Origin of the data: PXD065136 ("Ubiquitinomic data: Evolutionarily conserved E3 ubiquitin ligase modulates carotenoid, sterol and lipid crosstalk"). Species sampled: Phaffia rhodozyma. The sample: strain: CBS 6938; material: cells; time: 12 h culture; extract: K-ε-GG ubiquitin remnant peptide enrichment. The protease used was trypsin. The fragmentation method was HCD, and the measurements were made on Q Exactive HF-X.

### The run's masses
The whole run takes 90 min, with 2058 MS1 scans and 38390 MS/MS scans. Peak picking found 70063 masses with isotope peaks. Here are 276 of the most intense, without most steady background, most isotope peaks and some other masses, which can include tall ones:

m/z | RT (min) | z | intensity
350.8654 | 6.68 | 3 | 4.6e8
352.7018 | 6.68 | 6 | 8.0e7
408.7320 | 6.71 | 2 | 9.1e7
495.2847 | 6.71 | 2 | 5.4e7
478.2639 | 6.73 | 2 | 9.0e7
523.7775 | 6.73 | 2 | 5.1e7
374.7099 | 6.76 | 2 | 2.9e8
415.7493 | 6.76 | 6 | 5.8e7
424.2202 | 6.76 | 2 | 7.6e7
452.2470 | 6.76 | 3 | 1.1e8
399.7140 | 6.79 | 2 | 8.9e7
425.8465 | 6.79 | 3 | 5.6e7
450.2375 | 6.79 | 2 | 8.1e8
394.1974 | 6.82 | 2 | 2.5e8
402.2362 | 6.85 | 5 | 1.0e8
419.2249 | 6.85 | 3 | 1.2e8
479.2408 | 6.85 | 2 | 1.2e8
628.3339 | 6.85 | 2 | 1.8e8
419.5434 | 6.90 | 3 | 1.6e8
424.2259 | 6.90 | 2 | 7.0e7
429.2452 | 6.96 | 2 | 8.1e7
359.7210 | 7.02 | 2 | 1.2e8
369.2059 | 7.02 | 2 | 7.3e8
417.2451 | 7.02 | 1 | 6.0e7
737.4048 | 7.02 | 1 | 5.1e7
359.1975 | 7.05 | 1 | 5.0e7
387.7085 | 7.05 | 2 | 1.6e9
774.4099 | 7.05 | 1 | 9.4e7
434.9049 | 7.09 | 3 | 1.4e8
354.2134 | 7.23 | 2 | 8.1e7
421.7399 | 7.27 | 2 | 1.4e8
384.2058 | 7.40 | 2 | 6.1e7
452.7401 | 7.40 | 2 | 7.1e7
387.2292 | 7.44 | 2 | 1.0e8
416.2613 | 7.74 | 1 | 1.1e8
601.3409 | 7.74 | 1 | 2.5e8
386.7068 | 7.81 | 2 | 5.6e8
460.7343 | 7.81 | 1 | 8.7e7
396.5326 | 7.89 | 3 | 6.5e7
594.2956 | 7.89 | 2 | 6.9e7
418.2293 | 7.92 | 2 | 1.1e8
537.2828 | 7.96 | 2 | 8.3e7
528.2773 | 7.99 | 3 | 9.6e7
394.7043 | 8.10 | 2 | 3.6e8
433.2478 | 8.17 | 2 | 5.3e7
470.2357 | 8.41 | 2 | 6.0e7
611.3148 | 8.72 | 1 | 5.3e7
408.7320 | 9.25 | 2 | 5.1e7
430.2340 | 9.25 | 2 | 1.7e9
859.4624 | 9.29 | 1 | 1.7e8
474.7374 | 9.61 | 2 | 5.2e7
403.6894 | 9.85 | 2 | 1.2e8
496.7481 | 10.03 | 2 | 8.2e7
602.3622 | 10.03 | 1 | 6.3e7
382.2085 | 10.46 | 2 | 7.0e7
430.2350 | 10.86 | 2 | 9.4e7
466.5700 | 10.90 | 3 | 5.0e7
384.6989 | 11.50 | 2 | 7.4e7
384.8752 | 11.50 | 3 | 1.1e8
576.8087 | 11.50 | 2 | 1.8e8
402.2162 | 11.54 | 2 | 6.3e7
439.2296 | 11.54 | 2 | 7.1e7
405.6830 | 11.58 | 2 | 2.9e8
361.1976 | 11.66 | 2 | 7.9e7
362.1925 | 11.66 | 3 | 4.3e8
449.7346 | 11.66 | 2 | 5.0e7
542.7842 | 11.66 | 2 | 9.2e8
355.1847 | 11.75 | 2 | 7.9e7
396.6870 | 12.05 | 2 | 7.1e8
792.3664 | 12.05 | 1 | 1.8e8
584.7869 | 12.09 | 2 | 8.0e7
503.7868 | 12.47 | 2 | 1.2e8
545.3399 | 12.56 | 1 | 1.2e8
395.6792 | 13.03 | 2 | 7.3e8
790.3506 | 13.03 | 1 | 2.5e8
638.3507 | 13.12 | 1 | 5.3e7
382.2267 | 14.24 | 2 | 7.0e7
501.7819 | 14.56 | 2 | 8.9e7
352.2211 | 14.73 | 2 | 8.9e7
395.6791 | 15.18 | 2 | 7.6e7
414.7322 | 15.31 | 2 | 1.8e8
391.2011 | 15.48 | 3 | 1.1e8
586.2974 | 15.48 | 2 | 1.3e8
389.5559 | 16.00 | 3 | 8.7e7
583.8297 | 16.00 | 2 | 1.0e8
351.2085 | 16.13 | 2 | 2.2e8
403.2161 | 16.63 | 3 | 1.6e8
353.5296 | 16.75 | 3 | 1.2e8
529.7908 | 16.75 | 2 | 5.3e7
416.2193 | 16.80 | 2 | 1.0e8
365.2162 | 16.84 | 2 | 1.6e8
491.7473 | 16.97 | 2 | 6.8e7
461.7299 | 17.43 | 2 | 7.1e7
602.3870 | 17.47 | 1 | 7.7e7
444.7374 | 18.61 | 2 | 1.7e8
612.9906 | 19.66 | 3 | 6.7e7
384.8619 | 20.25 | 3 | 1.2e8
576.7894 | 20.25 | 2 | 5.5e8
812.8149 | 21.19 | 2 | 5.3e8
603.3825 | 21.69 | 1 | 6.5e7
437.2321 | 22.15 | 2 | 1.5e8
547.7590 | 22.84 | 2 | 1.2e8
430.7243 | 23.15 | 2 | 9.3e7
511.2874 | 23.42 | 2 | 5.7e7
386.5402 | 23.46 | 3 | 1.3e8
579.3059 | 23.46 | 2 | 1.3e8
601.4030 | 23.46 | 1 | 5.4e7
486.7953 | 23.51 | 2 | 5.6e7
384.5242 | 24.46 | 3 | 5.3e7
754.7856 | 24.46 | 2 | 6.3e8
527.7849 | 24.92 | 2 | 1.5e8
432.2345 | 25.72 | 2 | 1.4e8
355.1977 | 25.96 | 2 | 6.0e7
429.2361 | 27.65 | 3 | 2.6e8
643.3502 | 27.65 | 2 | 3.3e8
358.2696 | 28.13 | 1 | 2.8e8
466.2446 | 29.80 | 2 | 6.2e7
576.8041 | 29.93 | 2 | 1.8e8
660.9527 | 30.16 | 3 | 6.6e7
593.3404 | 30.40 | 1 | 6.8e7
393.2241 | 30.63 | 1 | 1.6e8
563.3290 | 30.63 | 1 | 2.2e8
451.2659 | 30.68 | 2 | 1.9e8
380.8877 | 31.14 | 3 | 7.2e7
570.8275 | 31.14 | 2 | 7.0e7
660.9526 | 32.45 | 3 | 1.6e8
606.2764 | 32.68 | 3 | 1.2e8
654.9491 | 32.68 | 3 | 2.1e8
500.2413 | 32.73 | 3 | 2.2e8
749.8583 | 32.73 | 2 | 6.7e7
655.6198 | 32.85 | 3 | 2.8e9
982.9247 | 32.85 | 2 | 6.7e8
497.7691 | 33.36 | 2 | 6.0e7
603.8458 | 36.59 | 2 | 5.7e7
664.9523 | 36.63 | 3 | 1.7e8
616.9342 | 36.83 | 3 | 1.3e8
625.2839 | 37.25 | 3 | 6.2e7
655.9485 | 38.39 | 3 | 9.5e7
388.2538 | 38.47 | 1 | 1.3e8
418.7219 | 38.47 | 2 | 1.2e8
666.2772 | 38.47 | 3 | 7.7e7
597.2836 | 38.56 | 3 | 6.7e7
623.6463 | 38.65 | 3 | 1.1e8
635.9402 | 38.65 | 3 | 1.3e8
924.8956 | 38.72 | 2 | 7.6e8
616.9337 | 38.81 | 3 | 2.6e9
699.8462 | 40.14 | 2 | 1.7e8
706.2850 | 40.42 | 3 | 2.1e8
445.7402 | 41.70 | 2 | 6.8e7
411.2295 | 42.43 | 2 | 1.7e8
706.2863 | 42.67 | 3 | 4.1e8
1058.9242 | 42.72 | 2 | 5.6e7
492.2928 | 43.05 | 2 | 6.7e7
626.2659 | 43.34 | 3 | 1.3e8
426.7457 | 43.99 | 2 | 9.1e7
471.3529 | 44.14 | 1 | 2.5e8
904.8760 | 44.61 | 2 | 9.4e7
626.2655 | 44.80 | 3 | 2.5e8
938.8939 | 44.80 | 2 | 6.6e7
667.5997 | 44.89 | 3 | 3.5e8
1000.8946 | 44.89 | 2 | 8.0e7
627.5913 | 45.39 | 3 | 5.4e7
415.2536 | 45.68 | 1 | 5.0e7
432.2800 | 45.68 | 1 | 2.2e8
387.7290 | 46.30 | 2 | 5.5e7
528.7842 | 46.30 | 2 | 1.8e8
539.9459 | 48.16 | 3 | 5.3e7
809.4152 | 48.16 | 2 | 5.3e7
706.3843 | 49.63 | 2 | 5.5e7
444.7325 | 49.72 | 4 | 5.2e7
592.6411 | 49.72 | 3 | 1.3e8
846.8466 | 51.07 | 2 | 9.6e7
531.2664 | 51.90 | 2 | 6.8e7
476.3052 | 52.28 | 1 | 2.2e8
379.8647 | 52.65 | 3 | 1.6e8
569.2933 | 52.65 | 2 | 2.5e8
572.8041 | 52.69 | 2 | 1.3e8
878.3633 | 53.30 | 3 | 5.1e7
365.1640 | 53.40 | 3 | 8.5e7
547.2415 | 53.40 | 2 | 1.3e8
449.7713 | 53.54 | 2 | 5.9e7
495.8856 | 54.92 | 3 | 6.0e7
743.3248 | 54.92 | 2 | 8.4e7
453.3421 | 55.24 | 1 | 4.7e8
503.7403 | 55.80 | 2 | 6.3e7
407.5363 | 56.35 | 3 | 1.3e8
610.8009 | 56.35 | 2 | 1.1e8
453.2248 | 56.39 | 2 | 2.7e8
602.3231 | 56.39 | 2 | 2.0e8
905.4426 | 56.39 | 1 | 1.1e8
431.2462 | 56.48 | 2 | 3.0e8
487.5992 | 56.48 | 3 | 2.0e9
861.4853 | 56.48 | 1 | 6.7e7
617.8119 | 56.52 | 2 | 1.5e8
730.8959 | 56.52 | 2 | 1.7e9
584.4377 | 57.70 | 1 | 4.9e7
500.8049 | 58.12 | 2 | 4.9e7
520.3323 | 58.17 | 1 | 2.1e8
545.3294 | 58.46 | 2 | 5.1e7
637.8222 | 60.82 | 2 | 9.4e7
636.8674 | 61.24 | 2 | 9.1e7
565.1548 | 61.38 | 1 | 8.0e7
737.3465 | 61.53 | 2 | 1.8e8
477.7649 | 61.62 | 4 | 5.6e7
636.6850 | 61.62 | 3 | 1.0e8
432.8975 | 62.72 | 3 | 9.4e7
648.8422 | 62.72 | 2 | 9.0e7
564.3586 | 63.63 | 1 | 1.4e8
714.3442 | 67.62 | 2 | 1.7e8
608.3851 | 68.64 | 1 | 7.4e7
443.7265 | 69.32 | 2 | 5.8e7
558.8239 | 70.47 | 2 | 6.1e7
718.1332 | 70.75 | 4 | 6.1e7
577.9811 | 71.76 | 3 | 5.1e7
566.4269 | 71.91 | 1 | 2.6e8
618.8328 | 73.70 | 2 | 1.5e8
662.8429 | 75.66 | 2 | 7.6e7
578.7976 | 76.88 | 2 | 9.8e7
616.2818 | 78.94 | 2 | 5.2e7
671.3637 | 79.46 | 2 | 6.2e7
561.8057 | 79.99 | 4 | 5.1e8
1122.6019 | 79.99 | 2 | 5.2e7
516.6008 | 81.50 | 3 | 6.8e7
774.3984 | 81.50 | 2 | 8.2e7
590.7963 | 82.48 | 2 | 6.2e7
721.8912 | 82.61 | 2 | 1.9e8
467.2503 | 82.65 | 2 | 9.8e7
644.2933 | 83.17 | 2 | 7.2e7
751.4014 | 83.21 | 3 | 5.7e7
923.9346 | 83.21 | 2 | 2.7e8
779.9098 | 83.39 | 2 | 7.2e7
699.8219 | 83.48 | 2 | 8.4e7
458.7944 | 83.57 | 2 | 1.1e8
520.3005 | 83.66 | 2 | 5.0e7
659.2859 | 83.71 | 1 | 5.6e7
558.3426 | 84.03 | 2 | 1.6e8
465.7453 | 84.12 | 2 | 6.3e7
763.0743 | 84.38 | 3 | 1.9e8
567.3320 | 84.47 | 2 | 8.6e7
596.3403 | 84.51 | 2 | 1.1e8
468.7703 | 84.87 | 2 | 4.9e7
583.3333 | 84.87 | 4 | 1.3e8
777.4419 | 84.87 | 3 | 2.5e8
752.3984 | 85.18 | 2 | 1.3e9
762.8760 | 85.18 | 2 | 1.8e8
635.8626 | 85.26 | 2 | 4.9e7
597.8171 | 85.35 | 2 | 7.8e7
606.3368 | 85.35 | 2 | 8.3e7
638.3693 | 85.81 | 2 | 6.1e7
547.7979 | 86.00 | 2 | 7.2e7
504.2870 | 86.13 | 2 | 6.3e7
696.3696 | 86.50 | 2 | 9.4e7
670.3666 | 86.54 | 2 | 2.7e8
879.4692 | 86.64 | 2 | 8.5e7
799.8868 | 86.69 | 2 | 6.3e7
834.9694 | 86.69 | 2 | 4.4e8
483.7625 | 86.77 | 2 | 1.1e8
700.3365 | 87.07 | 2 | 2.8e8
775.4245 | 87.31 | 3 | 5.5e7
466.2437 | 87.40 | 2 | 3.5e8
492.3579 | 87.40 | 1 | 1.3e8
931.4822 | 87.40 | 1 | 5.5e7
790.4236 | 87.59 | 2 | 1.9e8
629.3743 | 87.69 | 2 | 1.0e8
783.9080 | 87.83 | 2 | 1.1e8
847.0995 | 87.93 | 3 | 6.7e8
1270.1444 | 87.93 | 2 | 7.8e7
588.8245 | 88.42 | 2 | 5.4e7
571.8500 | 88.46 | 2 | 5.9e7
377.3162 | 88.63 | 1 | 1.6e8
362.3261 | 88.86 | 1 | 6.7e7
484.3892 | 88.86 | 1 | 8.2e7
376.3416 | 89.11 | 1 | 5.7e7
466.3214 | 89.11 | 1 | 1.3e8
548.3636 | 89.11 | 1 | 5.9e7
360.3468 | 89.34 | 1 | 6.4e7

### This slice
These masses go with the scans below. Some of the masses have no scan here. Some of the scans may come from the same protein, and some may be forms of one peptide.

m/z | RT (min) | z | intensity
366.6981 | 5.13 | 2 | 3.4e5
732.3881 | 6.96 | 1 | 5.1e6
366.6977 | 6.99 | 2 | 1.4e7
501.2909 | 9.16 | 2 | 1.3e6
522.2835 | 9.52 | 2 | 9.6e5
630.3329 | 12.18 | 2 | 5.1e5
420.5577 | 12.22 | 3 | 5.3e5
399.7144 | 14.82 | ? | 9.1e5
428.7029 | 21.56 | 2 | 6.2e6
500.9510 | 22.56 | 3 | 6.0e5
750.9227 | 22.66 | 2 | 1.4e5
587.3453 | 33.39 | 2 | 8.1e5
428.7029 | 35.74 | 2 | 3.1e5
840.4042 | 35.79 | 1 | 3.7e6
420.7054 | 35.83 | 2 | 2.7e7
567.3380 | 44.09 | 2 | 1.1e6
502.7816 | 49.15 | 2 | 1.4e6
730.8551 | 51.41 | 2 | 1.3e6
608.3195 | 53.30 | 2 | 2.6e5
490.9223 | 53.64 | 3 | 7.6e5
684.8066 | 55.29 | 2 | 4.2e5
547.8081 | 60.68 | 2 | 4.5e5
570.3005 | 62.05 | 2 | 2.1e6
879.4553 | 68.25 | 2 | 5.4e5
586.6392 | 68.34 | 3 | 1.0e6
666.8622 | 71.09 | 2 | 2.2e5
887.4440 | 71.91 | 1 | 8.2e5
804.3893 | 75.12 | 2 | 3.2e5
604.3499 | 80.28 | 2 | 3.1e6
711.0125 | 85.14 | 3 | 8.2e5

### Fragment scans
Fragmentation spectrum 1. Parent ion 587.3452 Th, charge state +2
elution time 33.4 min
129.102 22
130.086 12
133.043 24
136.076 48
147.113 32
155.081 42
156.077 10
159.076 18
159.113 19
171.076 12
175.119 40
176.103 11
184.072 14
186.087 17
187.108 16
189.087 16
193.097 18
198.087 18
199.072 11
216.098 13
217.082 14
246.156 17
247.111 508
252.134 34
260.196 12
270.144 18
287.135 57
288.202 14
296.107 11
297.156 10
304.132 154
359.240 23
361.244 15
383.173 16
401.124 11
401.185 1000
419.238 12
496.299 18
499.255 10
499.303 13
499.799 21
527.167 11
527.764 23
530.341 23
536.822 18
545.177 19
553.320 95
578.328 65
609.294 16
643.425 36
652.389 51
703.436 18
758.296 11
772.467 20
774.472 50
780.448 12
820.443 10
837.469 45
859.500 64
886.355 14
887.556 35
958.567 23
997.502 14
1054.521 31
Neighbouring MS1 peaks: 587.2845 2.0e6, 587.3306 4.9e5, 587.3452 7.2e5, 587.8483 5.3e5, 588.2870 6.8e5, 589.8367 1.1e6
Likeliest peptide: TGQLADKVTLK
ID confidence: high, 90%
From: Large ribosomal subunit protein eL22 (A0A0F7SG15, Phaffia rhodozyma)
Assigned peaks: 147.113 = y1; 260.196 = y2; 361.244 = y3; 703.436 = y6; 774.472 = y7; 887.556 = y8; 536.822 = y10++; 159.076 = b2; 287.135 = b3; 129.102 = y1-H2O; 130.086 = y1-NH3; 499.303 = y9-H2O++; 499.799 = y9-NH3++

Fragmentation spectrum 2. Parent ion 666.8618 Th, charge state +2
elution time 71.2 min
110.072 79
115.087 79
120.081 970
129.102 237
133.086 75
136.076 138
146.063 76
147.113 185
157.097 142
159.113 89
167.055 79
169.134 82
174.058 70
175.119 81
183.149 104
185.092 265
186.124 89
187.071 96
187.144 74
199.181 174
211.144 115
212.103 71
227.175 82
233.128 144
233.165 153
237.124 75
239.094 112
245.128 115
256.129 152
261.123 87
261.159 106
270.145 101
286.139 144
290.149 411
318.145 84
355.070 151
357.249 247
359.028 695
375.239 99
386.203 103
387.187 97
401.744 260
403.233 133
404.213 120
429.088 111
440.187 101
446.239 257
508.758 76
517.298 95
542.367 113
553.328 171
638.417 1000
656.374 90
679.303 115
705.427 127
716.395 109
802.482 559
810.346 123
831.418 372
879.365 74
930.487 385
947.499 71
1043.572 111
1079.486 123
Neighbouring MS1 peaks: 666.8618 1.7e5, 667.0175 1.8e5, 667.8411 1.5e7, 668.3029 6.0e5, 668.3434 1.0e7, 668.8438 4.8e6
Likeliest peptide: AAFLVDQAIQEK
ID confidence: very high, 99%
From: Prohibitin (A0A0F7SSM4, Phaffia rhodozyma)
Assigned peaks: 147.113 = y1; 404.213 = y3; 517.298 = y4; 716.395 = y6; 831.418 = y7; 930.487 = y8; 1043.572 = y9; 290.149 = b3; 403.233 = b4; 129.102 = y1-H2O; 386.203 = y3-H2O; 387.187 = y3-NH3; 115.087 = a2; 375.239 = a4; 120.081 = F immonium
Another precursor seems to contribute: SPAPDPNMSLSVPYGKPLK, 3+, precursor 666.68. Ions: 185.092 = b2; 256.129 = b3; 357.249 = y3; 542.367 = y5; 679.303 = b7; 705.427 = y6; 802.482 = y7; 810.346 = b8

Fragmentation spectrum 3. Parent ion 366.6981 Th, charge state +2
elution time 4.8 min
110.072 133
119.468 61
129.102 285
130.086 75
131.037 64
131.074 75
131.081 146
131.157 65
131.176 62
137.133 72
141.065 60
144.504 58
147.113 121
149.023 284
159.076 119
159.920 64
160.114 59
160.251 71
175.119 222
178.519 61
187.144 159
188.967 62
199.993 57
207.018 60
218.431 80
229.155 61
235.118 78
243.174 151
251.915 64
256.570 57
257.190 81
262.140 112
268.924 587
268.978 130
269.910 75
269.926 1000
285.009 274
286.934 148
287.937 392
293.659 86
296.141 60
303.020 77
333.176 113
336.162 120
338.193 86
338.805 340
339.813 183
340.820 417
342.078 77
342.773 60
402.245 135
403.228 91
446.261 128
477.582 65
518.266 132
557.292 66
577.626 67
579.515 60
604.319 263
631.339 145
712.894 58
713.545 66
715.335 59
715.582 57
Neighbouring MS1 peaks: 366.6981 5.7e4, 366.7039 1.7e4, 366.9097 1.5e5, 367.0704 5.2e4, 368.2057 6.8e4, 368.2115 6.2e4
Relative to scan 1, this peptide measures about 441.29 Da lighter. Shared peaks include scan 1's b2 and y1. Shifted by that mass: that scan's y6 to 262.140 (y2 here), y7 to 333.176 (y3 here), y8 to 446.261 (y4 here).
Likeliest peptide: TGQLADK
ID confidence: high, 90%
From: Large ribosomal subunit protein eL22 (A0A0F7SG15, Phaffia rhodozyma)
Assigned peaks: 147.113 = y1; 262.140 = y2; 333.176 = y3; 446.261 = y4; 631.339 = y6; 159.076 = b2; 129.102 = y1-H2O; 130.086 = y1-NH3; 557.292 = y5-NH3; 141.065 = b2-H2O; 131.081 = a2

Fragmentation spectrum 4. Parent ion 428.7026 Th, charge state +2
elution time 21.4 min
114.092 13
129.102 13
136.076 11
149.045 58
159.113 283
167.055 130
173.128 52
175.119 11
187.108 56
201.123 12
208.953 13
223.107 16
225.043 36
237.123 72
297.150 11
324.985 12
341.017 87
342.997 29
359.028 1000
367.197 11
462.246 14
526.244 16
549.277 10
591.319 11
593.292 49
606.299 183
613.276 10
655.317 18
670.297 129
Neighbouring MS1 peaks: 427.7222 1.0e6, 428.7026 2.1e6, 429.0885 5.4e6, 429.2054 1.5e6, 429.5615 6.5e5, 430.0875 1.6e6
Likeliest peptide: SVGSGFM[Oxidation]R
ID confidence: very high, 99%
From: Large ribosomal subunit protein eL22 (A0A0F7SG15, Phaffia rhodozyma)
Assigned peaks: 175.119 = y1; 526.244 = y4; 613.276 = y5; 670.297 = y6; 187.108 = b2; 462.246 = y4-CH4SO; 549.277 = y5-CH4SO; 606.299 = y6-CH4SO; 159.113 = a2

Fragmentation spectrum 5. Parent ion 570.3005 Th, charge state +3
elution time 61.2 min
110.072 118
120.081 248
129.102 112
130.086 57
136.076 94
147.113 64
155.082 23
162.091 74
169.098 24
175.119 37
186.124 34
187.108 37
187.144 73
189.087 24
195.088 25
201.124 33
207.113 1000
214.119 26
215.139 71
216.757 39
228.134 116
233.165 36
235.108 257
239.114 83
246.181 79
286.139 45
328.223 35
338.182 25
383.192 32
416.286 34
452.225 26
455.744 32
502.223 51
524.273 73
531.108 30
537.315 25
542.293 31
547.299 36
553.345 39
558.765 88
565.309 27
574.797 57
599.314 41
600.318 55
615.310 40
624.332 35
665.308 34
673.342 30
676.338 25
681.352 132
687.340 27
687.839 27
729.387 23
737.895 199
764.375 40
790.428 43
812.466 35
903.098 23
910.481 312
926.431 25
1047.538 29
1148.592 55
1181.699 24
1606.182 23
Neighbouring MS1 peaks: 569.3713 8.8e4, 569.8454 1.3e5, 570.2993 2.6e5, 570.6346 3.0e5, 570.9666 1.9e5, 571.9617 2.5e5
Likeliest peptide: SFLNVTHPMEHGIVK
ID confidence: very high, 99%
From: Actin actin-like protein (A0A0F7SJY3, Phaffia rhodozyma)
Assigned peaks: 147.113 = y1; 246.181 = y2; 416.286 = y4; 553.345 = y5; 910.481 = y8; 455.744 = y8++; 1047.538 = y9; 524.273 = y9++; 1148.592 = y10; 574.797 = y10++; 624.332 = y11++; 681.352 = y12++; 737.895 = y13++; 235.108 = b2; 129.102 = y1-H2O; 130.086 = y1-NH3; 729.387 = y13-NH3++; 207.113 = a2; 186.124 = int. NV-CO; 195.088 = int. HG; 201.124 = int. VT; 214.119 = int. NV; 228.134 = int. LN; 239.114 = int. TH; 338.182 = int. VTH; 452.225 = int. NVTH; 665.308 = int. PMEHGI; 110.072 = H immonium; 120.081 = F immonium

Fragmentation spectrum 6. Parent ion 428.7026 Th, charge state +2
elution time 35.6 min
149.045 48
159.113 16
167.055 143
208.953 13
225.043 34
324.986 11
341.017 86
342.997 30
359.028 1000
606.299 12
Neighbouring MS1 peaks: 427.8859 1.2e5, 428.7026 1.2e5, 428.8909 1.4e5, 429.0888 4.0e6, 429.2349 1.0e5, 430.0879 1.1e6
Likeliest peptide: SVGSGFM[Oxidation]R
ID confidence: low, 60%
From: Large ribosomal subunit protein eL22 (A0A0F7SG15, Phaffia rhodozyma), if the peptide is right
Assigned peaks: 606.299 = y6-CH4SO; 159.113 = a2

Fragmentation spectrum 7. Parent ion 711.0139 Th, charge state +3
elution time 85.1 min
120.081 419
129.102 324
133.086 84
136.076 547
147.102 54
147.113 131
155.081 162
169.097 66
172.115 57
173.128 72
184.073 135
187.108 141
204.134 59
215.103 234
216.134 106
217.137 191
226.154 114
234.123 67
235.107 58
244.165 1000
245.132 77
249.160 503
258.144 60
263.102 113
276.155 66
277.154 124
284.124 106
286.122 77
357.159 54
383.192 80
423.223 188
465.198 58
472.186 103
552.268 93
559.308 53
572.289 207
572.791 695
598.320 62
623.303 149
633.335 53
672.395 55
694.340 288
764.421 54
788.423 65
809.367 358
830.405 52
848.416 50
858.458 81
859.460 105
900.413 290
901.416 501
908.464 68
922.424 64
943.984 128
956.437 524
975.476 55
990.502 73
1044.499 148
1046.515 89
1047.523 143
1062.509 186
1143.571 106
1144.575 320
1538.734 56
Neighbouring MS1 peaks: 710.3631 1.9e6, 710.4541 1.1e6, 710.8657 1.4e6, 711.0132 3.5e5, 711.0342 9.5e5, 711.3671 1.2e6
Likeliest peptide: VDYSKPVADSIFDAAEFEK
ID confidence: very high, 99%
From: Large ribosomal subunit protein eL22 (A0A0F7SG15, Phaffia rhodozyma)
Assigned peaks: 147.113 = y1; 276.155 = y2; 423.223 = y3; 552.268 = y4; 623.303 = y5; 694.340 = y6; 809.367 = y7; 956.437 = y8; 1538.734 = y14; 215.103 = b2; 465.198 = b4; 975.476 = b9; 1062.509 = b10; 129.102 = y1-H2O; 258.144 = y2-H2O; 1044.499 = b10-H2O; 187.108 = a2; 383.192 = int. PVAD; 120.081 = F immonium; 136.076 = Y immonium
Another precursor seems to contribute: YLPGMADILSDPK, 2+, precursor 710.36. Ions: 244.165 = y2; 277.154 = b2; 559.308 = y5; 672.395 = y6; 858.458 = y8; 1046.515 = y10; 1143.571 = y11

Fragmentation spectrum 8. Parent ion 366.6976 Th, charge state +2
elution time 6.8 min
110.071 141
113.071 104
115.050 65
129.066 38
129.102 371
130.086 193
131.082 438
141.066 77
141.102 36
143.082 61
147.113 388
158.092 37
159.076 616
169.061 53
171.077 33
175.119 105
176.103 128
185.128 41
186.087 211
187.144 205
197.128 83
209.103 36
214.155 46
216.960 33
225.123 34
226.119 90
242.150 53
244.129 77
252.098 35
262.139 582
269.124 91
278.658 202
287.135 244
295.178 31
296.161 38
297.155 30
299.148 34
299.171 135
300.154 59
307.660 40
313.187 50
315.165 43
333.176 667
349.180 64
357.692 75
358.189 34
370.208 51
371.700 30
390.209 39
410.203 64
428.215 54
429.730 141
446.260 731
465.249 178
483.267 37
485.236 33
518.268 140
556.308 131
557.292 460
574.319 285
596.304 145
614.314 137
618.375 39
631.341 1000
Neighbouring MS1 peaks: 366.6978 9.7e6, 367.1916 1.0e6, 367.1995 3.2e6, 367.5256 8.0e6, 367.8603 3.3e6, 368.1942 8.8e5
The same precursor as scan 3, but 2 min later. Recurring here: that scan's b2, y1, y2, y3, y4 and y6.
Likeliest peptide: TGQLADK
ID confidence: very high, 99%
From: Large ribosomal subunit protein eL22 (A0A0F7SG15, Phaffia rhodozyma)
Assigned peaks: 147.113 = y1; 262.139 = y2; 333.176 = y3; 446.260 = y4; 574.319 = y5; 631.341 = y6; 159.076 = b2; 287.135 = b3; 129.102 = y1-H2O; 130.086 = y1-NH3; 244.129 = y2-H2O; 315.165 = y3-H2O; 556.308 = y5-H2O; 557.292 = y5-NH3; 278.658 = y5-H2O++; 614.314 = y6-NH3; 307.660 = y6-NH3++; 141.066 = b2-H2O; 269.124 = b3-H2O; 131.082 = a2; 357.692 = precursor-H2O++; 158.092 = int. GQ-CO; 185.128 = int. LA; 186.087 = int. GQ; 214.155 = int. QL-CO; 242.150 = int. QL; 299.171 = int. GQL; 300.154 = int. LAD; 313.187 = int. QLA; 370.208 = int. GQLA; 428.215 = int. QLAD

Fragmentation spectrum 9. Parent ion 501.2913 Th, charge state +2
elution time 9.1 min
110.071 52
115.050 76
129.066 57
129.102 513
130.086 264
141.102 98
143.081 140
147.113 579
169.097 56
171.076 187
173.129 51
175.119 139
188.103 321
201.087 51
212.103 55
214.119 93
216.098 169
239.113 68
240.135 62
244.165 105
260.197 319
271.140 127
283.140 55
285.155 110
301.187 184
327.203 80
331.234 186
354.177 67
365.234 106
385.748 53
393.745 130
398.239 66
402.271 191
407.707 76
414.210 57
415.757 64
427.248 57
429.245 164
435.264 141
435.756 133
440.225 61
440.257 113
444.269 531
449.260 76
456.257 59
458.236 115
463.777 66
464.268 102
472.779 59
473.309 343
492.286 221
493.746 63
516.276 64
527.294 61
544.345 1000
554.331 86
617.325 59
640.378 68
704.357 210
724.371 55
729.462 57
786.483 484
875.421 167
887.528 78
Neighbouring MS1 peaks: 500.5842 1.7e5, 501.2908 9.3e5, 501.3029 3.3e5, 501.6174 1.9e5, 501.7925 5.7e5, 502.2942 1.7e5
Likeliest peptide: NTK[GG]AAAALK
ID confidence: very high, 99%
From: Large ribosomal subunit protein eL22 (A0A0F7SG15, Phaffia rhodozyma)
Assigned peaks: 147.113 = y1; 260.197 = y2; 331.234 = y3; 402.271 = y4; 473.309 = y5; 544.345 = y6; 786.483 = y7; 393.745 = y7++; 887.528 = y8; 444.269 = y8++; 216.098 = b2; 458.236 = b3; 129.102 = y1-H2O; 130.086 = y1-NH3; 435.264 = y8-H2O++; 435.756 = y8-NH3++; 440.225 = b3-H2O; 724.371 = b7-H2O; 188.103 = a2; 492.286 = precursor-H2O++; 143.081 = int. AA; 214.119 = int. AAA; 285.155 = int. AAAA; 327.203 = int. AAAL; 456.257 = int. K[GG]AAA

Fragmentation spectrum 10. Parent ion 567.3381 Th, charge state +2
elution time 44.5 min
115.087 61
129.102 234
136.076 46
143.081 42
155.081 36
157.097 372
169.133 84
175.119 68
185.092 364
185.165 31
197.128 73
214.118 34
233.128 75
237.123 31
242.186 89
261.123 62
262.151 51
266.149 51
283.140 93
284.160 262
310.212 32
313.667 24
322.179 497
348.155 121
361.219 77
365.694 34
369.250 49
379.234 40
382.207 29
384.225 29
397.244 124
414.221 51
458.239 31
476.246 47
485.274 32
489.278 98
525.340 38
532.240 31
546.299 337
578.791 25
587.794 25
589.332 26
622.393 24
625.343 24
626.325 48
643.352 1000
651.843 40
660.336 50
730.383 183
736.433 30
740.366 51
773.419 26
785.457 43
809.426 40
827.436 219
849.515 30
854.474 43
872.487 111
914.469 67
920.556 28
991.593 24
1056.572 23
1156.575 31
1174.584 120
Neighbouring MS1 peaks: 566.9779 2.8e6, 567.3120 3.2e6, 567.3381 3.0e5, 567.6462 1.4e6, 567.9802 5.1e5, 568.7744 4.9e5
Likeliest peptide: AAAALK[GG]TVFK
ID confidence: high, 85%
Next best: AAAALKTVFK[GG] - very low, 5%
From: Large ribosomal subunit protein eL22 (A0A0F7SG15, Phaffia rhodozyma)
Assigned peaks for the first candidate: 736.433 = y5; 849.515 = y6; 920.556 = y7; 991.593 = y8; 143.081 = b2; 214.118 = b3; 129.102 = y1-H2O; 485.274 = b9-H2O++; 115.087 = a2
Another precursor seems to contribute: SPVLKPYSPSPGQVSR, 3+, precursor 566.98. Ions: 175.119 = y1; 185.092 = b2; 262.151 = y2; 284.160 = b3; 361.219 = y3; 397.244 = b4; 489.278 = y4; 525.340 = b5; 546.299 = y5; 622.393 = b6; 643.352 = y6; 730.383 = y7; 785.457 = b7; 827.436 = y8; 872.487 = b8; 914.469 = y9; 1056.572 = b10; 1174.584 = y11

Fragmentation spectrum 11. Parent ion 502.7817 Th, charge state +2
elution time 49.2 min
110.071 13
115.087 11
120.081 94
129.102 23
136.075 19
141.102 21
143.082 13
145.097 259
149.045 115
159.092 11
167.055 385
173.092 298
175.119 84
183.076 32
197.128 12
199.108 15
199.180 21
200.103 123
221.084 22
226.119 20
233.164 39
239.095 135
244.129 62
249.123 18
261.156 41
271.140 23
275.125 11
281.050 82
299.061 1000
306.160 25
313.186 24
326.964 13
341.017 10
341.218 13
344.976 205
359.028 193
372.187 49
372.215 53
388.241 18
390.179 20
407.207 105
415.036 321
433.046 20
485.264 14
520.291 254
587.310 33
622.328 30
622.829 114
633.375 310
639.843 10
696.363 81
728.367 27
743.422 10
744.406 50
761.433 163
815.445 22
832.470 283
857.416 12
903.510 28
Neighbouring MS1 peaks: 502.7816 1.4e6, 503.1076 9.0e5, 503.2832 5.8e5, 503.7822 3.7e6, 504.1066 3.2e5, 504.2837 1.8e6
Likeliest peptide: TAAQIITMR
ID confidence: very high, 99%
From: Prohibitin (A0A0F7SSM4, Phaffia rhodozyma)
Assigned peaks: 175.119 = y1; 306.160 = y2; 407.207 = y3; 520.291 = y4; 633.375 = y5; 761.433 = y6; 832.470 = y7; 903.510 = y8; 173.092 = b2; 244.129 = b3; 372.187 = b4; 390.179 = y3-NH3; 743.422 = y6-H2O; 744.406 = y6-NH3; 372.215 = y6-H2O++; 815.445 = y7-NH3; 226.119 = b3-H2O; 145.097 = a2; 271.140 = int. AAQ; 313.186 = int. AQI

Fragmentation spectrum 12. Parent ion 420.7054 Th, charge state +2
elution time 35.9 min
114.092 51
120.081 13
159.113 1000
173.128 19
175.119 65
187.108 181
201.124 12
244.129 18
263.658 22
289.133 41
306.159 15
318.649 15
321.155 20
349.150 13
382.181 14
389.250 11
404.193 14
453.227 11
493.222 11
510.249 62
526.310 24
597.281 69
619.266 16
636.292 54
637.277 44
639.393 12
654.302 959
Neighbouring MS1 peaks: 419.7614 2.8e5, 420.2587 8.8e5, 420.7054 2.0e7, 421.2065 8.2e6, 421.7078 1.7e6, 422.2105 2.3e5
Against scan 4, the neutral mass is about 15.99 Da lighter. Shared peaks include scan 4's b2 and y1. Moved by the same mass: scan 4's y4 to 510.249, y5 to 597.281, y6 to 654.302.
Likeliest peptide: SVGSGFMR
ID confidence: very high, 99%
From: Large ribosomal subunit protein eL22 (A0A0F7SG15, Phaffia rhodozyma)
Assigned peaks: 175.119 = y1; 306.159 = y2; 453.227 = y3; 510.249 = y4; 597.281 = y5; 654.302 = y6; 187.108 = b2; 244.129 = b3; 289.133 = y2-NH3; 493.222 = y4-NH3; 636.292 = y6-H2O; 637.277 = y6-NH3; 318.649 = y6-H2O++; 159.113 = a2; 349.150 = int. GSGF; 120.081 = F immonium

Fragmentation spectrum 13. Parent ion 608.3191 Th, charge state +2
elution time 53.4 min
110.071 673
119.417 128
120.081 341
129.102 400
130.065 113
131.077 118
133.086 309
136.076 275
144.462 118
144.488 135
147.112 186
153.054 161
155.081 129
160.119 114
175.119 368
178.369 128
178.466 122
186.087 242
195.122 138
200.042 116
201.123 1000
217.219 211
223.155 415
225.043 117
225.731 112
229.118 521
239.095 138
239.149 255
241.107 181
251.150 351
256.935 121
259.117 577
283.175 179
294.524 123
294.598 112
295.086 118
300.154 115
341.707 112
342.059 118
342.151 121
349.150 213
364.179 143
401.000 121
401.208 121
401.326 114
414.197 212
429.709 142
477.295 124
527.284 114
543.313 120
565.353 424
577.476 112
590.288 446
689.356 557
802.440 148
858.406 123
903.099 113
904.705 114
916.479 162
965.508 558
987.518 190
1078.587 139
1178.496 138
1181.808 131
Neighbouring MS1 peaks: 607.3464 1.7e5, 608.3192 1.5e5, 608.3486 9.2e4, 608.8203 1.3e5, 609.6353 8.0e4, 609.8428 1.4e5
Likeliest peptide: DIANIVANSGNK
ID confidence: very high, 99%
From: Prohibitin (A0A0F7SSM4, Phaffia rhodozyma)
Assigned peaks: 147.112 = y1; 590.288 = y6; 689.356 = y7; 802.440 = y8; 916.479 = y9; 987.518 = y10; 229.118 = b2; 300.154 = b3; 414.197 = b4; 527.284 = b5; 129.102 = y1-H2O; 201.123 = a2

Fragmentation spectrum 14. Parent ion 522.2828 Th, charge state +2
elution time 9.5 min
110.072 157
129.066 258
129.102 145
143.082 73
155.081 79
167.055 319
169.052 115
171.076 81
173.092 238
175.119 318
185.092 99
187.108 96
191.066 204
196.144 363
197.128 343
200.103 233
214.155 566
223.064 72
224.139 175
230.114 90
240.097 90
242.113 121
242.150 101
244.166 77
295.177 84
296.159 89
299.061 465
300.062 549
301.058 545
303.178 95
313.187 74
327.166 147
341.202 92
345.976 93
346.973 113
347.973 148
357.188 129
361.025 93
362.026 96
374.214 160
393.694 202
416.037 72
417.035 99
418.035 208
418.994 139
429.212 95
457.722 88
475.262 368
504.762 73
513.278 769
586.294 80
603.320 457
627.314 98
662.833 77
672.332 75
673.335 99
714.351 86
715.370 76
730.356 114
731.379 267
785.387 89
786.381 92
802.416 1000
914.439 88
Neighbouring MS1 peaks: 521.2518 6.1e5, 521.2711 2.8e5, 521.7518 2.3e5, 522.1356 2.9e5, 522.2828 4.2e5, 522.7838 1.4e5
Likeliest peptide: QIAQQTAQR
ID confidence: very high, 99%
From: Prohibitin (A0A0F7SSM4, Phaffia rhodozyma)
Assigned peaks: 175.119 = y1; 303.178 = y2; 374.214 = y3; 475.262 = y4; 603.320 = y5; 731.379 = y6; 802.416 = y7; 242.150 = b2; 313.187 = b3; 357.188 = y3-NH3; 586.294 = y5-NH3; 714.351 = y6-NH3; 785.387 = y7-NH3; 224.139 = b2-H2O; 295.177 = b3-H2O; 296.159 = b3-NH3; 214.155 = a2; 513.278 = precursor-H2O++; 155.081 = int. TA-H2O; 173.092 = int. TA; 200.103 = int. AQ; 230.114 = int. QT; 429.212 = int. AQQT

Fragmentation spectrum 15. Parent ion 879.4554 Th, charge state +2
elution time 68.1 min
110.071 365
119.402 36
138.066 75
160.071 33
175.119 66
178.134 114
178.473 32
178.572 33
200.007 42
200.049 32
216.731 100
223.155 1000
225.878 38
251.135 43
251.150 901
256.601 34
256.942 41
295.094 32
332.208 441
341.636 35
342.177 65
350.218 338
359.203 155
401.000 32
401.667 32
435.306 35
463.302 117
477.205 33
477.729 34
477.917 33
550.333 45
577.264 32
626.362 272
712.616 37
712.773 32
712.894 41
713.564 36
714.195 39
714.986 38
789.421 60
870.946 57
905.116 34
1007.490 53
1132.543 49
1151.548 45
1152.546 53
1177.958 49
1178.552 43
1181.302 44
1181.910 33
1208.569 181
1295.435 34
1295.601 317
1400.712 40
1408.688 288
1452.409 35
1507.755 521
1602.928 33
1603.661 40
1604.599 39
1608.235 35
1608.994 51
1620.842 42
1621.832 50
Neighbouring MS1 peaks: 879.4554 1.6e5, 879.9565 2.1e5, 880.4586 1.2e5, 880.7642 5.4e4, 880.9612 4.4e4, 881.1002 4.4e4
Likeliest peptide: HIVLSGGSSMYPGLPSR
ID confidence: very high, 99%
From: Actin actin-like protein (A0A0F7SJY3, Phaffia rhodozyma)
Assigned peaks: 175.119 = y1; 359.203 = y3; 626.362 = y6; 789.421 = y7; 1007.490 = y9; 1151.548 = y11; 1208.569 = y12; 1295.601 = y13; 1408.688 = y14; 1507.755 = y15; 1620.842 = y16; 251.150 = b2; 350.218 = b3; 463.302 = b4; 550.333 = b5; 1132.543 = b11; 342.177 = y3-NH3; 332.208 = b3-H2O; 223.155 = a2; 435.306 = a4; 870.946 = precursor-NH3++; 110.071 = H immonium; 1152.546 = y11 isotope; 1621.832 = y16 isotope

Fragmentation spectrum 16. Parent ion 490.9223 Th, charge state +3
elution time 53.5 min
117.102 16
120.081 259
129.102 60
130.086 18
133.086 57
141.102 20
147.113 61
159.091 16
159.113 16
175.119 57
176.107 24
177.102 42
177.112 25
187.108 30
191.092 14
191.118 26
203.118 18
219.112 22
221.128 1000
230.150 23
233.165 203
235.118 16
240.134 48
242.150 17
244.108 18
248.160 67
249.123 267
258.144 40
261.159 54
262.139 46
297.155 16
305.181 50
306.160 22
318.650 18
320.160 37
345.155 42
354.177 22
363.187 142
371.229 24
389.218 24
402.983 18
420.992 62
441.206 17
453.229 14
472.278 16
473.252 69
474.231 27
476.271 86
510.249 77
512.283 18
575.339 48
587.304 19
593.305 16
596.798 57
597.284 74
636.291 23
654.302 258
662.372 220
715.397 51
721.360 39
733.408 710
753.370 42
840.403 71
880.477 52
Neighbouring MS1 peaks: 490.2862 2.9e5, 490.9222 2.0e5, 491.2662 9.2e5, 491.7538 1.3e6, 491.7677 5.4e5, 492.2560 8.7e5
Compared with scan 12, this peptide measures about 630.35 Da heavier. Recurring here: that scan's y1, y2, y3, y4, y5 and y6.
Likeliest peptide: FIQK[GG]SVGSGFMR
ID confidence: very high, 99%
From: Large ribosomal subunit protein eL22 (A0A0F7SG15, Phaffia rhodozyma)
Assigned peaks: 175.119 = y1; 306.160 = y2; 453.229 = y3; 510.249 = y4; 597.284 = y5; 654.302 = y6; 753.370 = y7; 840.403 = y8; 261.159 = b2; 389.218 = b3; 636.291 = y6-H2O; 318.650 = y6-H2O++; 596.798 = y10-H2O++; 233.165 = a2; 120.081 = F immonium
Another precursor seems to contribute: TFASVITDK, 2+, precursor 491.27. Ions: 147.113 = y1; 249.123 = b2; 262.139 = y2; 320.160 = b3; 363.187 = y3; 476.271 = y4; 575.339 = y5; 662.372 = y6; 733.408 = y7; 880.477 = y8

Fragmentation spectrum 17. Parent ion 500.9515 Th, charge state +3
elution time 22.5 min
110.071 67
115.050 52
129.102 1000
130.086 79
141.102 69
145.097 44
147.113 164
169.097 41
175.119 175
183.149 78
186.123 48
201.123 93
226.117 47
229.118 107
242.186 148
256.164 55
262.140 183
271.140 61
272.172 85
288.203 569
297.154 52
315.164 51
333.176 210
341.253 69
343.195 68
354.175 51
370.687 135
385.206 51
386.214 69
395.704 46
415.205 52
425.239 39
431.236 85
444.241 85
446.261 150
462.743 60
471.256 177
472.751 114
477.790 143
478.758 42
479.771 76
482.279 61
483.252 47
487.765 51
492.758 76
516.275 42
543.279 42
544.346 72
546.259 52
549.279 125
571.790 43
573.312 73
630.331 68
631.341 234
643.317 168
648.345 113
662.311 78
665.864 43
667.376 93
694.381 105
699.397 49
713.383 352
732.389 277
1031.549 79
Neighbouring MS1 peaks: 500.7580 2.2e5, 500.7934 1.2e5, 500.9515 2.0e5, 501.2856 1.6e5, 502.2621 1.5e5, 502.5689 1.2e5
Against scan 3, the neutral mass is about 768.45 Da heavier. Shared peaks include that scan's y1, y2, y3, y4 and y6.
Likeliest peptide: IKVEGK[GG]TGQLADK
ID confidence: very high, 99%
From: Large ribosomal subunit protein eL22 (A0A0F7SG15, Phaffia rhodozyma)
Assigned peaks: 147.113 = y1; 262.140 = y2; 333.176 = y3; 446.261 = y4; 631.341 = y6; 732.389 = y7; 487.765 = y8++; 1031.549 = y9; 516.275 = y9++; 630.331 = y11++; 694.381 = y12++; 242.186 = b2; 341.253 = b3; 129.102 = y1-H2O; 130.086 = y1-NH3; 315.164 = y3-H2O; 478.758 = y8-H2O++; 571.790 = y10-H2O++

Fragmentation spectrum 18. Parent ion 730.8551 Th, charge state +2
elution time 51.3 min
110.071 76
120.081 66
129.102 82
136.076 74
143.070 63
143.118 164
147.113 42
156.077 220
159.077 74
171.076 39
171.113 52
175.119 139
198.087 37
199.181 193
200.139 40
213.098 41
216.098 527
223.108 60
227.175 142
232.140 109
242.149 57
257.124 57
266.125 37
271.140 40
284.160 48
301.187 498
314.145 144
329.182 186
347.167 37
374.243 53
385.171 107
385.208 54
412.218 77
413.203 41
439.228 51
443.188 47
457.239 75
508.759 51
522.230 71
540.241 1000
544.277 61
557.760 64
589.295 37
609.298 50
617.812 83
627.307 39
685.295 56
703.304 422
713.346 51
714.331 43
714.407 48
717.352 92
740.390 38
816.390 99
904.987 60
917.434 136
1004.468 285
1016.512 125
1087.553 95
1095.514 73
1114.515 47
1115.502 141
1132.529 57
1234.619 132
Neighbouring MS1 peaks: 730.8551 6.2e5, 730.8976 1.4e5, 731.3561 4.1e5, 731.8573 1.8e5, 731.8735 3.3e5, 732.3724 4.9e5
Likeliest peptide: TGGIQSTIYPEGTH
ID confidence: very high, 99%
From: Prohibitin (A0A0F7SSM4, Phaffia rhodozyma)
Assigned peaks: 156.077 = y1; 257.124 = y2; 314.145 = y3; 443.188 = y4; 540.241 = y5; 703.304 = y6; 816.390 = y7; 917.434 = y8; 1004.468 = y9; 1132.529 = y10; 159.077 = b2; 216.098 = b3; 329.182 = b4; 457.239 = b5; 544.277 = b6; 522.230 = y5-H2O; 685.295 = y6-H2O; 1114.515 = y10-H2O; 1115.502 = y10-NH3; 557.760 = y10-H2O++; 198.087 = b3-H2O; 439.228 = b5-H2O; 627.307 = b7-H2O; 740.390 = b8-H2O; 301.187 = a4; 143.118 = int. GI-CO; 171.113 = int. GI; 242.149 = int. IQ; 385.171 = int. PEGT; 110.071 = H immonium; 136.076 = Y immonium

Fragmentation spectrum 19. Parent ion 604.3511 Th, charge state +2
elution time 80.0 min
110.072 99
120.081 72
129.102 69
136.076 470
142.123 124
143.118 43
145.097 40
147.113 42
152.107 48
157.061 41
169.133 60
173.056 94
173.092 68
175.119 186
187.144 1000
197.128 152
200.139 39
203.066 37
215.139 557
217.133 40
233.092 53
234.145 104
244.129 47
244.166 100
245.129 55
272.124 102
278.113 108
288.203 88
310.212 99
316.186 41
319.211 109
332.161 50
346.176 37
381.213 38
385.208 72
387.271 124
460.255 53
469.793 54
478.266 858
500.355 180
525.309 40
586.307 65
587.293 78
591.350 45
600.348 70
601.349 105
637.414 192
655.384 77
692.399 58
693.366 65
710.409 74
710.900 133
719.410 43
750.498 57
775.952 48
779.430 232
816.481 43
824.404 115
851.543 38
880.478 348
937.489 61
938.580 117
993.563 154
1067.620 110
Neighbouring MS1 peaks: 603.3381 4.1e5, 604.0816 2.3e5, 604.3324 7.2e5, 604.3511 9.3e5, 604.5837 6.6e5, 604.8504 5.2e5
Likeliest peptide: LTITSTIPFSK
ID confidence: very high, 99%
From: Large ribosomal subunit protein eL22 (A0A0F7SG15, Phaffia rhodozyma)
Assigned peaks: 147.113 = y1; 234.145 = y2; 381.213 = y3; 478.266 = y4; 591.350 = y5; 692.399 = y6; 779.430 = y7; 880.478 = y8; 993.563 = y9; 215.139 = b2; 129.102 = y1-H2O; 460.255 = y4-H2O; 197.128 = b2-H2O; 310.212 = b3-H2O; 187.144 = a2; 217.133 = int. PF-CO; 245.129 = int. PF; 316.186 = int. TIT; 332.161 = int. PFS; 120.081 = F immonium

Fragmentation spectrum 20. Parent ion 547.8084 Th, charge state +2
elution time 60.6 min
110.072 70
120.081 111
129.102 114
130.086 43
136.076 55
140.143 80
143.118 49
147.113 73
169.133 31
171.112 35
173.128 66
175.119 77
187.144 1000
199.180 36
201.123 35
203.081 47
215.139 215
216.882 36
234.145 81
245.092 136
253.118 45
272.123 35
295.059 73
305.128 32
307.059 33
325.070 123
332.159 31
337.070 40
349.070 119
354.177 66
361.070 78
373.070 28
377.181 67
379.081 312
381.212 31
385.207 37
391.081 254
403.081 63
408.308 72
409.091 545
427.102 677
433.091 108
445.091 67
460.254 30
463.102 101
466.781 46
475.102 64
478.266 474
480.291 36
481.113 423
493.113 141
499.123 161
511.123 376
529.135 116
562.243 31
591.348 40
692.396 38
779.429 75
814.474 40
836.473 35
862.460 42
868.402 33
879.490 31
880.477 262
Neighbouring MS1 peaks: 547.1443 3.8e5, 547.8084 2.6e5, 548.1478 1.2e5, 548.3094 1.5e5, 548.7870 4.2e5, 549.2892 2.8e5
Against scan 19, this peptide measures about 113.09 Da lighter. Shared peaks include that scan's y1, y2, y3, y4, y5, y6, y7 and y8.
Likeliest peptide: TITSTIPFSK
ID confidence: very high, 99%
From: Large ribosomal subunit protein eL22 (A0A0F7SG15, Phaffia rhodozyma)
Assigned peaks: 147.113 = y1; 234.145 = y2; 381.212 = y3; 478.266 = y4; 591.348 = y5; 692.396 = y6; 779.429 = y7; 880.477 = y8; 215.139 = b2; 129.102 = y1-H2O; 130.086 = y1-NH3; 460.254 = y4-H2O; 862.460 = y8-H2O; 385.207 = b4-H2O; 187.144 = a2; 332.159 = int. PFS; 120.081 = F immonium

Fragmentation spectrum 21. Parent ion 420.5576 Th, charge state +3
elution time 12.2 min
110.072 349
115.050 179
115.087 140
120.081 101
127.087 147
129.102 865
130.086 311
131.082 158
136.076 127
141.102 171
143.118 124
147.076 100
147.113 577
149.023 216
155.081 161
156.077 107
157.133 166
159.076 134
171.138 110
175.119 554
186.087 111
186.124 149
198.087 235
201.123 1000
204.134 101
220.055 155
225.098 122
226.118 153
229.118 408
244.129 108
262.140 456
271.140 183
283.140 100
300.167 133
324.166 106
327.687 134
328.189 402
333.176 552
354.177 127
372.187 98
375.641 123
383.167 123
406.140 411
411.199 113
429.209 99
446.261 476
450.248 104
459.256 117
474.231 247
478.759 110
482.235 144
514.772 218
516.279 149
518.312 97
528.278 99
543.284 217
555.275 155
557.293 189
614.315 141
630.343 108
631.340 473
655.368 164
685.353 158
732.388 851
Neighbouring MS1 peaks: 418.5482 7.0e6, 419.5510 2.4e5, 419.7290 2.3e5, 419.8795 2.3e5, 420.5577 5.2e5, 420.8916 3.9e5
Compared with scan 17, this peptide measures about 241.18 Da lighter. Shared peaks include scan 17's y1, y2, y3, y4, y6, y7 and y9++.
Likeliest peptide: VEGK[GG]TGQLADK
ID confidence: very high, 99%
From: Large ribosomal subunit protein eL22 (A0A0F7SG15, Phaffia rhodozyma)
Assigned peaks: 147.113 = y1; 262.140 = y2; 333.176 = y3; 446.261 = y4; 631.340 = y6; 732.388 = y7; 516.279 = y9++; 229.118 = b2; 528.278 = b4; 129.102 = y1-H2O; 130.086 = y1-NH3; 244.129 = y2-H2O; 557.293 = y5-NH3; 614.315 = y6-NH3; 478.759 = y8-H2O++; 201.123 = a2; 131.082 = int. TG-CO; 159.076 = int. TG; 186.087 = int. GQ; 300.167 = int. GK[GG]; 411.199 = int. EGK[GG]-H2O; 429.209 = int. EGK[GG]

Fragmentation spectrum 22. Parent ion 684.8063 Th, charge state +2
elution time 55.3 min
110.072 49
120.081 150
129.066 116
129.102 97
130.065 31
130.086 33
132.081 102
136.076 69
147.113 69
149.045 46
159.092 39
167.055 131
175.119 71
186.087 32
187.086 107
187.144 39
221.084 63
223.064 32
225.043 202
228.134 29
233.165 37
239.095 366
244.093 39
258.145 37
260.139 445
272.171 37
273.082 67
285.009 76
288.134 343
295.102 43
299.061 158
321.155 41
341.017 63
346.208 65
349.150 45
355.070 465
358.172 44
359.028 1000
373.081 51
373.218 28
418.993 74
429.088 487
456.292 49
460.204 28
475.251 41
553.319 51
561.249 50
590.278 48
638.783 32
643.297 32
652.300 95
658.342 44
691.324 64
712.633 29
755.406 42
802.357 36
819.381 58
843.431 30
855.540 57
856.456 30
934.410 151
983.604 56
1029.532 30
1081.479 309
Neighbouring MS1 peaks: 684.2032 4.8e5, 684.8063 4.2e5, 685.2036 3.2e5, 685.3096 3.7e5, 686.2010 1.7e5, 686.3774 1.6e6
Likeliest peptide: TWFDQTDEAQK
ID confidence: very high, 99%
From: Uncharacterized protein (A0A0F7SEK0, Phaffia rhodozyma)
Assigned peaks: 147.113 = y1; 346.208 = y3; 475.251 = y4; 590.278 = y5; 691.324 = y6; 819.381 = y7; 934.410 = y8; 1081.479 = y9; 288.134 = b2; 129.102 = y1-H2O; 130.086 = y1-NH3; 258.145 = y2-NH3; 802.357 = y7-NH3; 260.139 = a2; 120.081 = F immonium; 159.092 = W immonium

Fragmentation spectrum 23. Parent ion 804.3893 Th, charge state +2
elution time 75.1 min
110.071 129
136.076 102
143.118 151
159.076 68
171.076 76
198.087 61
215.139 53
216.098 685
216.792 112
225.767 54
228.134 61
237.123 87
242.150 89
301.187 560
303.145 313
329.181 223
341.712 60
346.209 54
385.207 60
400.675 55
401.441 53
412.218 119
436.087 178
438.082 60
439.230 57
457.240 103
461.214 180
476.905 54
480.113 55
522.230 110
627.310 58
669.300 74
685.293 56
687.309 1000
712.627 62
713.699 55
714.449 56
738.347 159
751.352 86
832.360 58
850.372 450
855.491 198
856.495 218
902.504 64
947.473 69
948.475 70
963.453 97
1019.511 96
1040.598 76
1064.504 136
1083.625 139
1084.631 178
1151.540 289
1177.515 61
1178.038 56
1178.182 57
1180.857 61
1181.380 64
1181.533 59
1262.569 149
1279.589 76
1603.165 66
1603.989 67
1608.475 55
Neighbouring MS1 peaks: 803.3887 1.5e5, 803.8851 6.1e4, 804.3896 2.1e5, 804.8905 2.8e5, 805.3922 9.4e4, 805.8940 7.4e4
Against scan 18, the neutral mass is about 147.07 Da heavier. Shared peaks include that scan's b2, b3, b4 and b5. Shifted by that mass: scan 18's y1 to 303.145 (y2 here), y3 to 461.214 (y4 here), y5 to 687.309 (y6 here), y6 to 850.372 (y7 here), y7 to 963.453 (y8 here).
Likeliest peptide: TGGIQSTIYPEGTHF
ID confidence: very high, 99%
From: Prohibitin (A0A0F7SSM4, Phaffia rhodozyma)
Assigned peaks: 303.145 = y2; 461.214 = y4; 687.309 = y6; 850.372 = y7; 963.453 = y8; 1064.504 = y9; 1151.540 = y10; 1279.589 = y11; 159.076 = b2; 216.098 = b3; 329.181 = b4; 457.240 = b5; 669.300 = y6-H2O; 832.360 = y7-H2O; 1262.569 = y11-NH3; 198.087 = b3-H2O; 439.230 = b5-H2O; 627.310 = b7-H2O; 301.187 = a4; 215.139 = int. TI; 228.134 = int. GGI; 242.150 = int. IQ; 522.230 = int. PEGTH; 110.071 = H immonium; 136.076 = Y immonium

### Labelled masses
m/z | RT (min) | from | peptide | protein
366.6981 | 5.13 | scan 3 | TGQLADK | Large ribosomal subunit protein eL22 (A0A0F7SG15)
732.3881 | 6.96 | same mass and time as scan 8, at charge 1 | TGQLADK | Large ribosomal subunit protein eL22 (A0A0F7SG15)
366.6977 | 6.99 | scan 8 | TGQLADK | Large ribosomal subunit protein eL22 (A0A0F7SG15)
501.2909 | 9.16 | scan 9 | NTK[GG]AAAALK | Large ribosomal subunit protein eL22 (A0A0F7SG15)
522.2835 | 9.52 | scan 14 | QIAQQTAQR | Prohibitin (A0A0F7SSM4)
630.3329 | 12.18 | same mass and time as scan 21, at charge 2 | VEGK[GG]TGQLADK | Large ribosomal subunit protein eL22 (A0A0F7SG15)
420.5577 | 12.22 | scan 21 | VEGK[GG]TGQLADK | Large ribosomal subunit protein eL22 (A0A0F7SG15)
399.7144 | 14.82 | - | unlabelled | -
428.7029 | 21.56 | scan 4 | SVGSGFM[Oxidation]R | Large ribosomal subunit protein eL22 (A0A0F7SG15)
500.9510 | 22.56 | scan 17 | IKVEGK[GG]TGQLADK | Large ribosomal subunit protein eL22 (A0A0F7SG15)
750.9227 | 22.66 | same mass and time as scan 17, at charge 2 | IKVEGK[GG]TGQLADK | Large ribosomal subunit protein eL22 (A0A0F7SG15)
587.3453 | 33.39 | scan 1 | TGQLADKVTLK | Large ribosomal subunit protein eL22 (A0A0F7SG15)
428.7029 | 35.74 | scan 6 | SVGSGFM[Oxidation]R (uncertain) | Large ribosomal subunit protein eL22 (A0A0F7SG15), if the peptide is right
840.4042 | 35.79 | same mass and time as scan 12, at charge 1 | SVGSGFMR | Large ribosomal subunit protein eL22 (A0A0F7SG15)
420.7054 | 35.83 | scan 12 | SVGSGFMR | Large ribosomal subunit protein eL22 (A0A0F7SG15)
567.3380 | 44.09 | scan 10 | AAAALK[GG]TVFK (site uncertain) | Large ribosomal subunit protein eL22 (A0A0F7SG15)
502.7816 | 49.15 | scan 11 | TAAQIITMR | Prohibitin (A0A0F7SSM4)
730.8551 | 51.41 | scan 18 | TGGIQSTIYPEGTH | Prohibitin (A0A0F7SSM4)
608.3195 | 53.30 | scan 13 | DIANIVANSGNK | Prohibitin (A0A0F7SSM4)
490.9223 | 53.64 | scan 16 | FIQK[GG]SVGSGFMR | Large ribosomal subunit protein eL22 (A0A0F7SG15)
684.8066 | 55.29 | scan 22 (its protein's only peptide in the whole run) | TWFDQTDEAQK | Uncharacterized protein (A0A0F7SEK0) (rests on one peptide)
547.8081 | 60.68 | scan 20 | TITSTIPFSK | Large ribosomal subunit protein eL22 (A0A0F7SG15)
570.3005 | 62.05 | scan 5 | SFLNVTHPMEHGIVK | Actin actin-like protein (A0A0F7SJY3)
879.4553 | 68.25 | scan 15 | HIVLSGGSSMYPGLPSR | Actin actin-like protein (A0A0F7SJY3)
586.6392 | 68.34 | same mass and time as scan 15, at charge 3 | HIVLSGGSSMYPGLPSR | Actin actin-like protein (A0A0F7SJY3)
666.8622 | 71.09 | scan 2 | AAFLVDQAIQEK | Prohibitin (A0A0F7SSM4)
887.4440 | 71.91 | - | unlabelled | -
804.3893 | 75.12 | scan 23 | TGGIQSTIYPEGTHF | Prohibitin (A0A0F7SSM4)
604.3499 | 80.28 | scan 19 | LTITSTIPFSK | Large ribosomal subunit protein eL22 (A0A0F7SG15)
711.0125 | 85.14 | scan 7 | VDYSKPVADSIFDAAEFEK | Large ribosomal subunit protein eL22 (A0A0F7SG15)

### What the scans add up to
- Scans 1, 3, 4, 7, 8, 9, 10, 12, 16, 17, 19, 20 and 21: 11 peptides of Large ribosomal subunit protein eL22 (A0A0F7SG15, Phaffia rhodozyma). These scans cover residues 5-36, 42-58, 64-74 and 84-95 of its 122 residues. Scan 6 may belong here too.
- Scans 2, 11, 13, 14, 18 and 23: 6 peptides of Prohibitin (A0A0F7SSM4, Phaffia rhodozyma). These scans cover residues 68-82, 161-169, 213-233 and 271-282 of its 301 residues.
- Scans 5 and 15: 2 peptides of Actin actin-like protein (A0A0F7SJY3, Phaffia rhodozyma). These scans cover residues 107-121 and 340-356 of its 433 residues.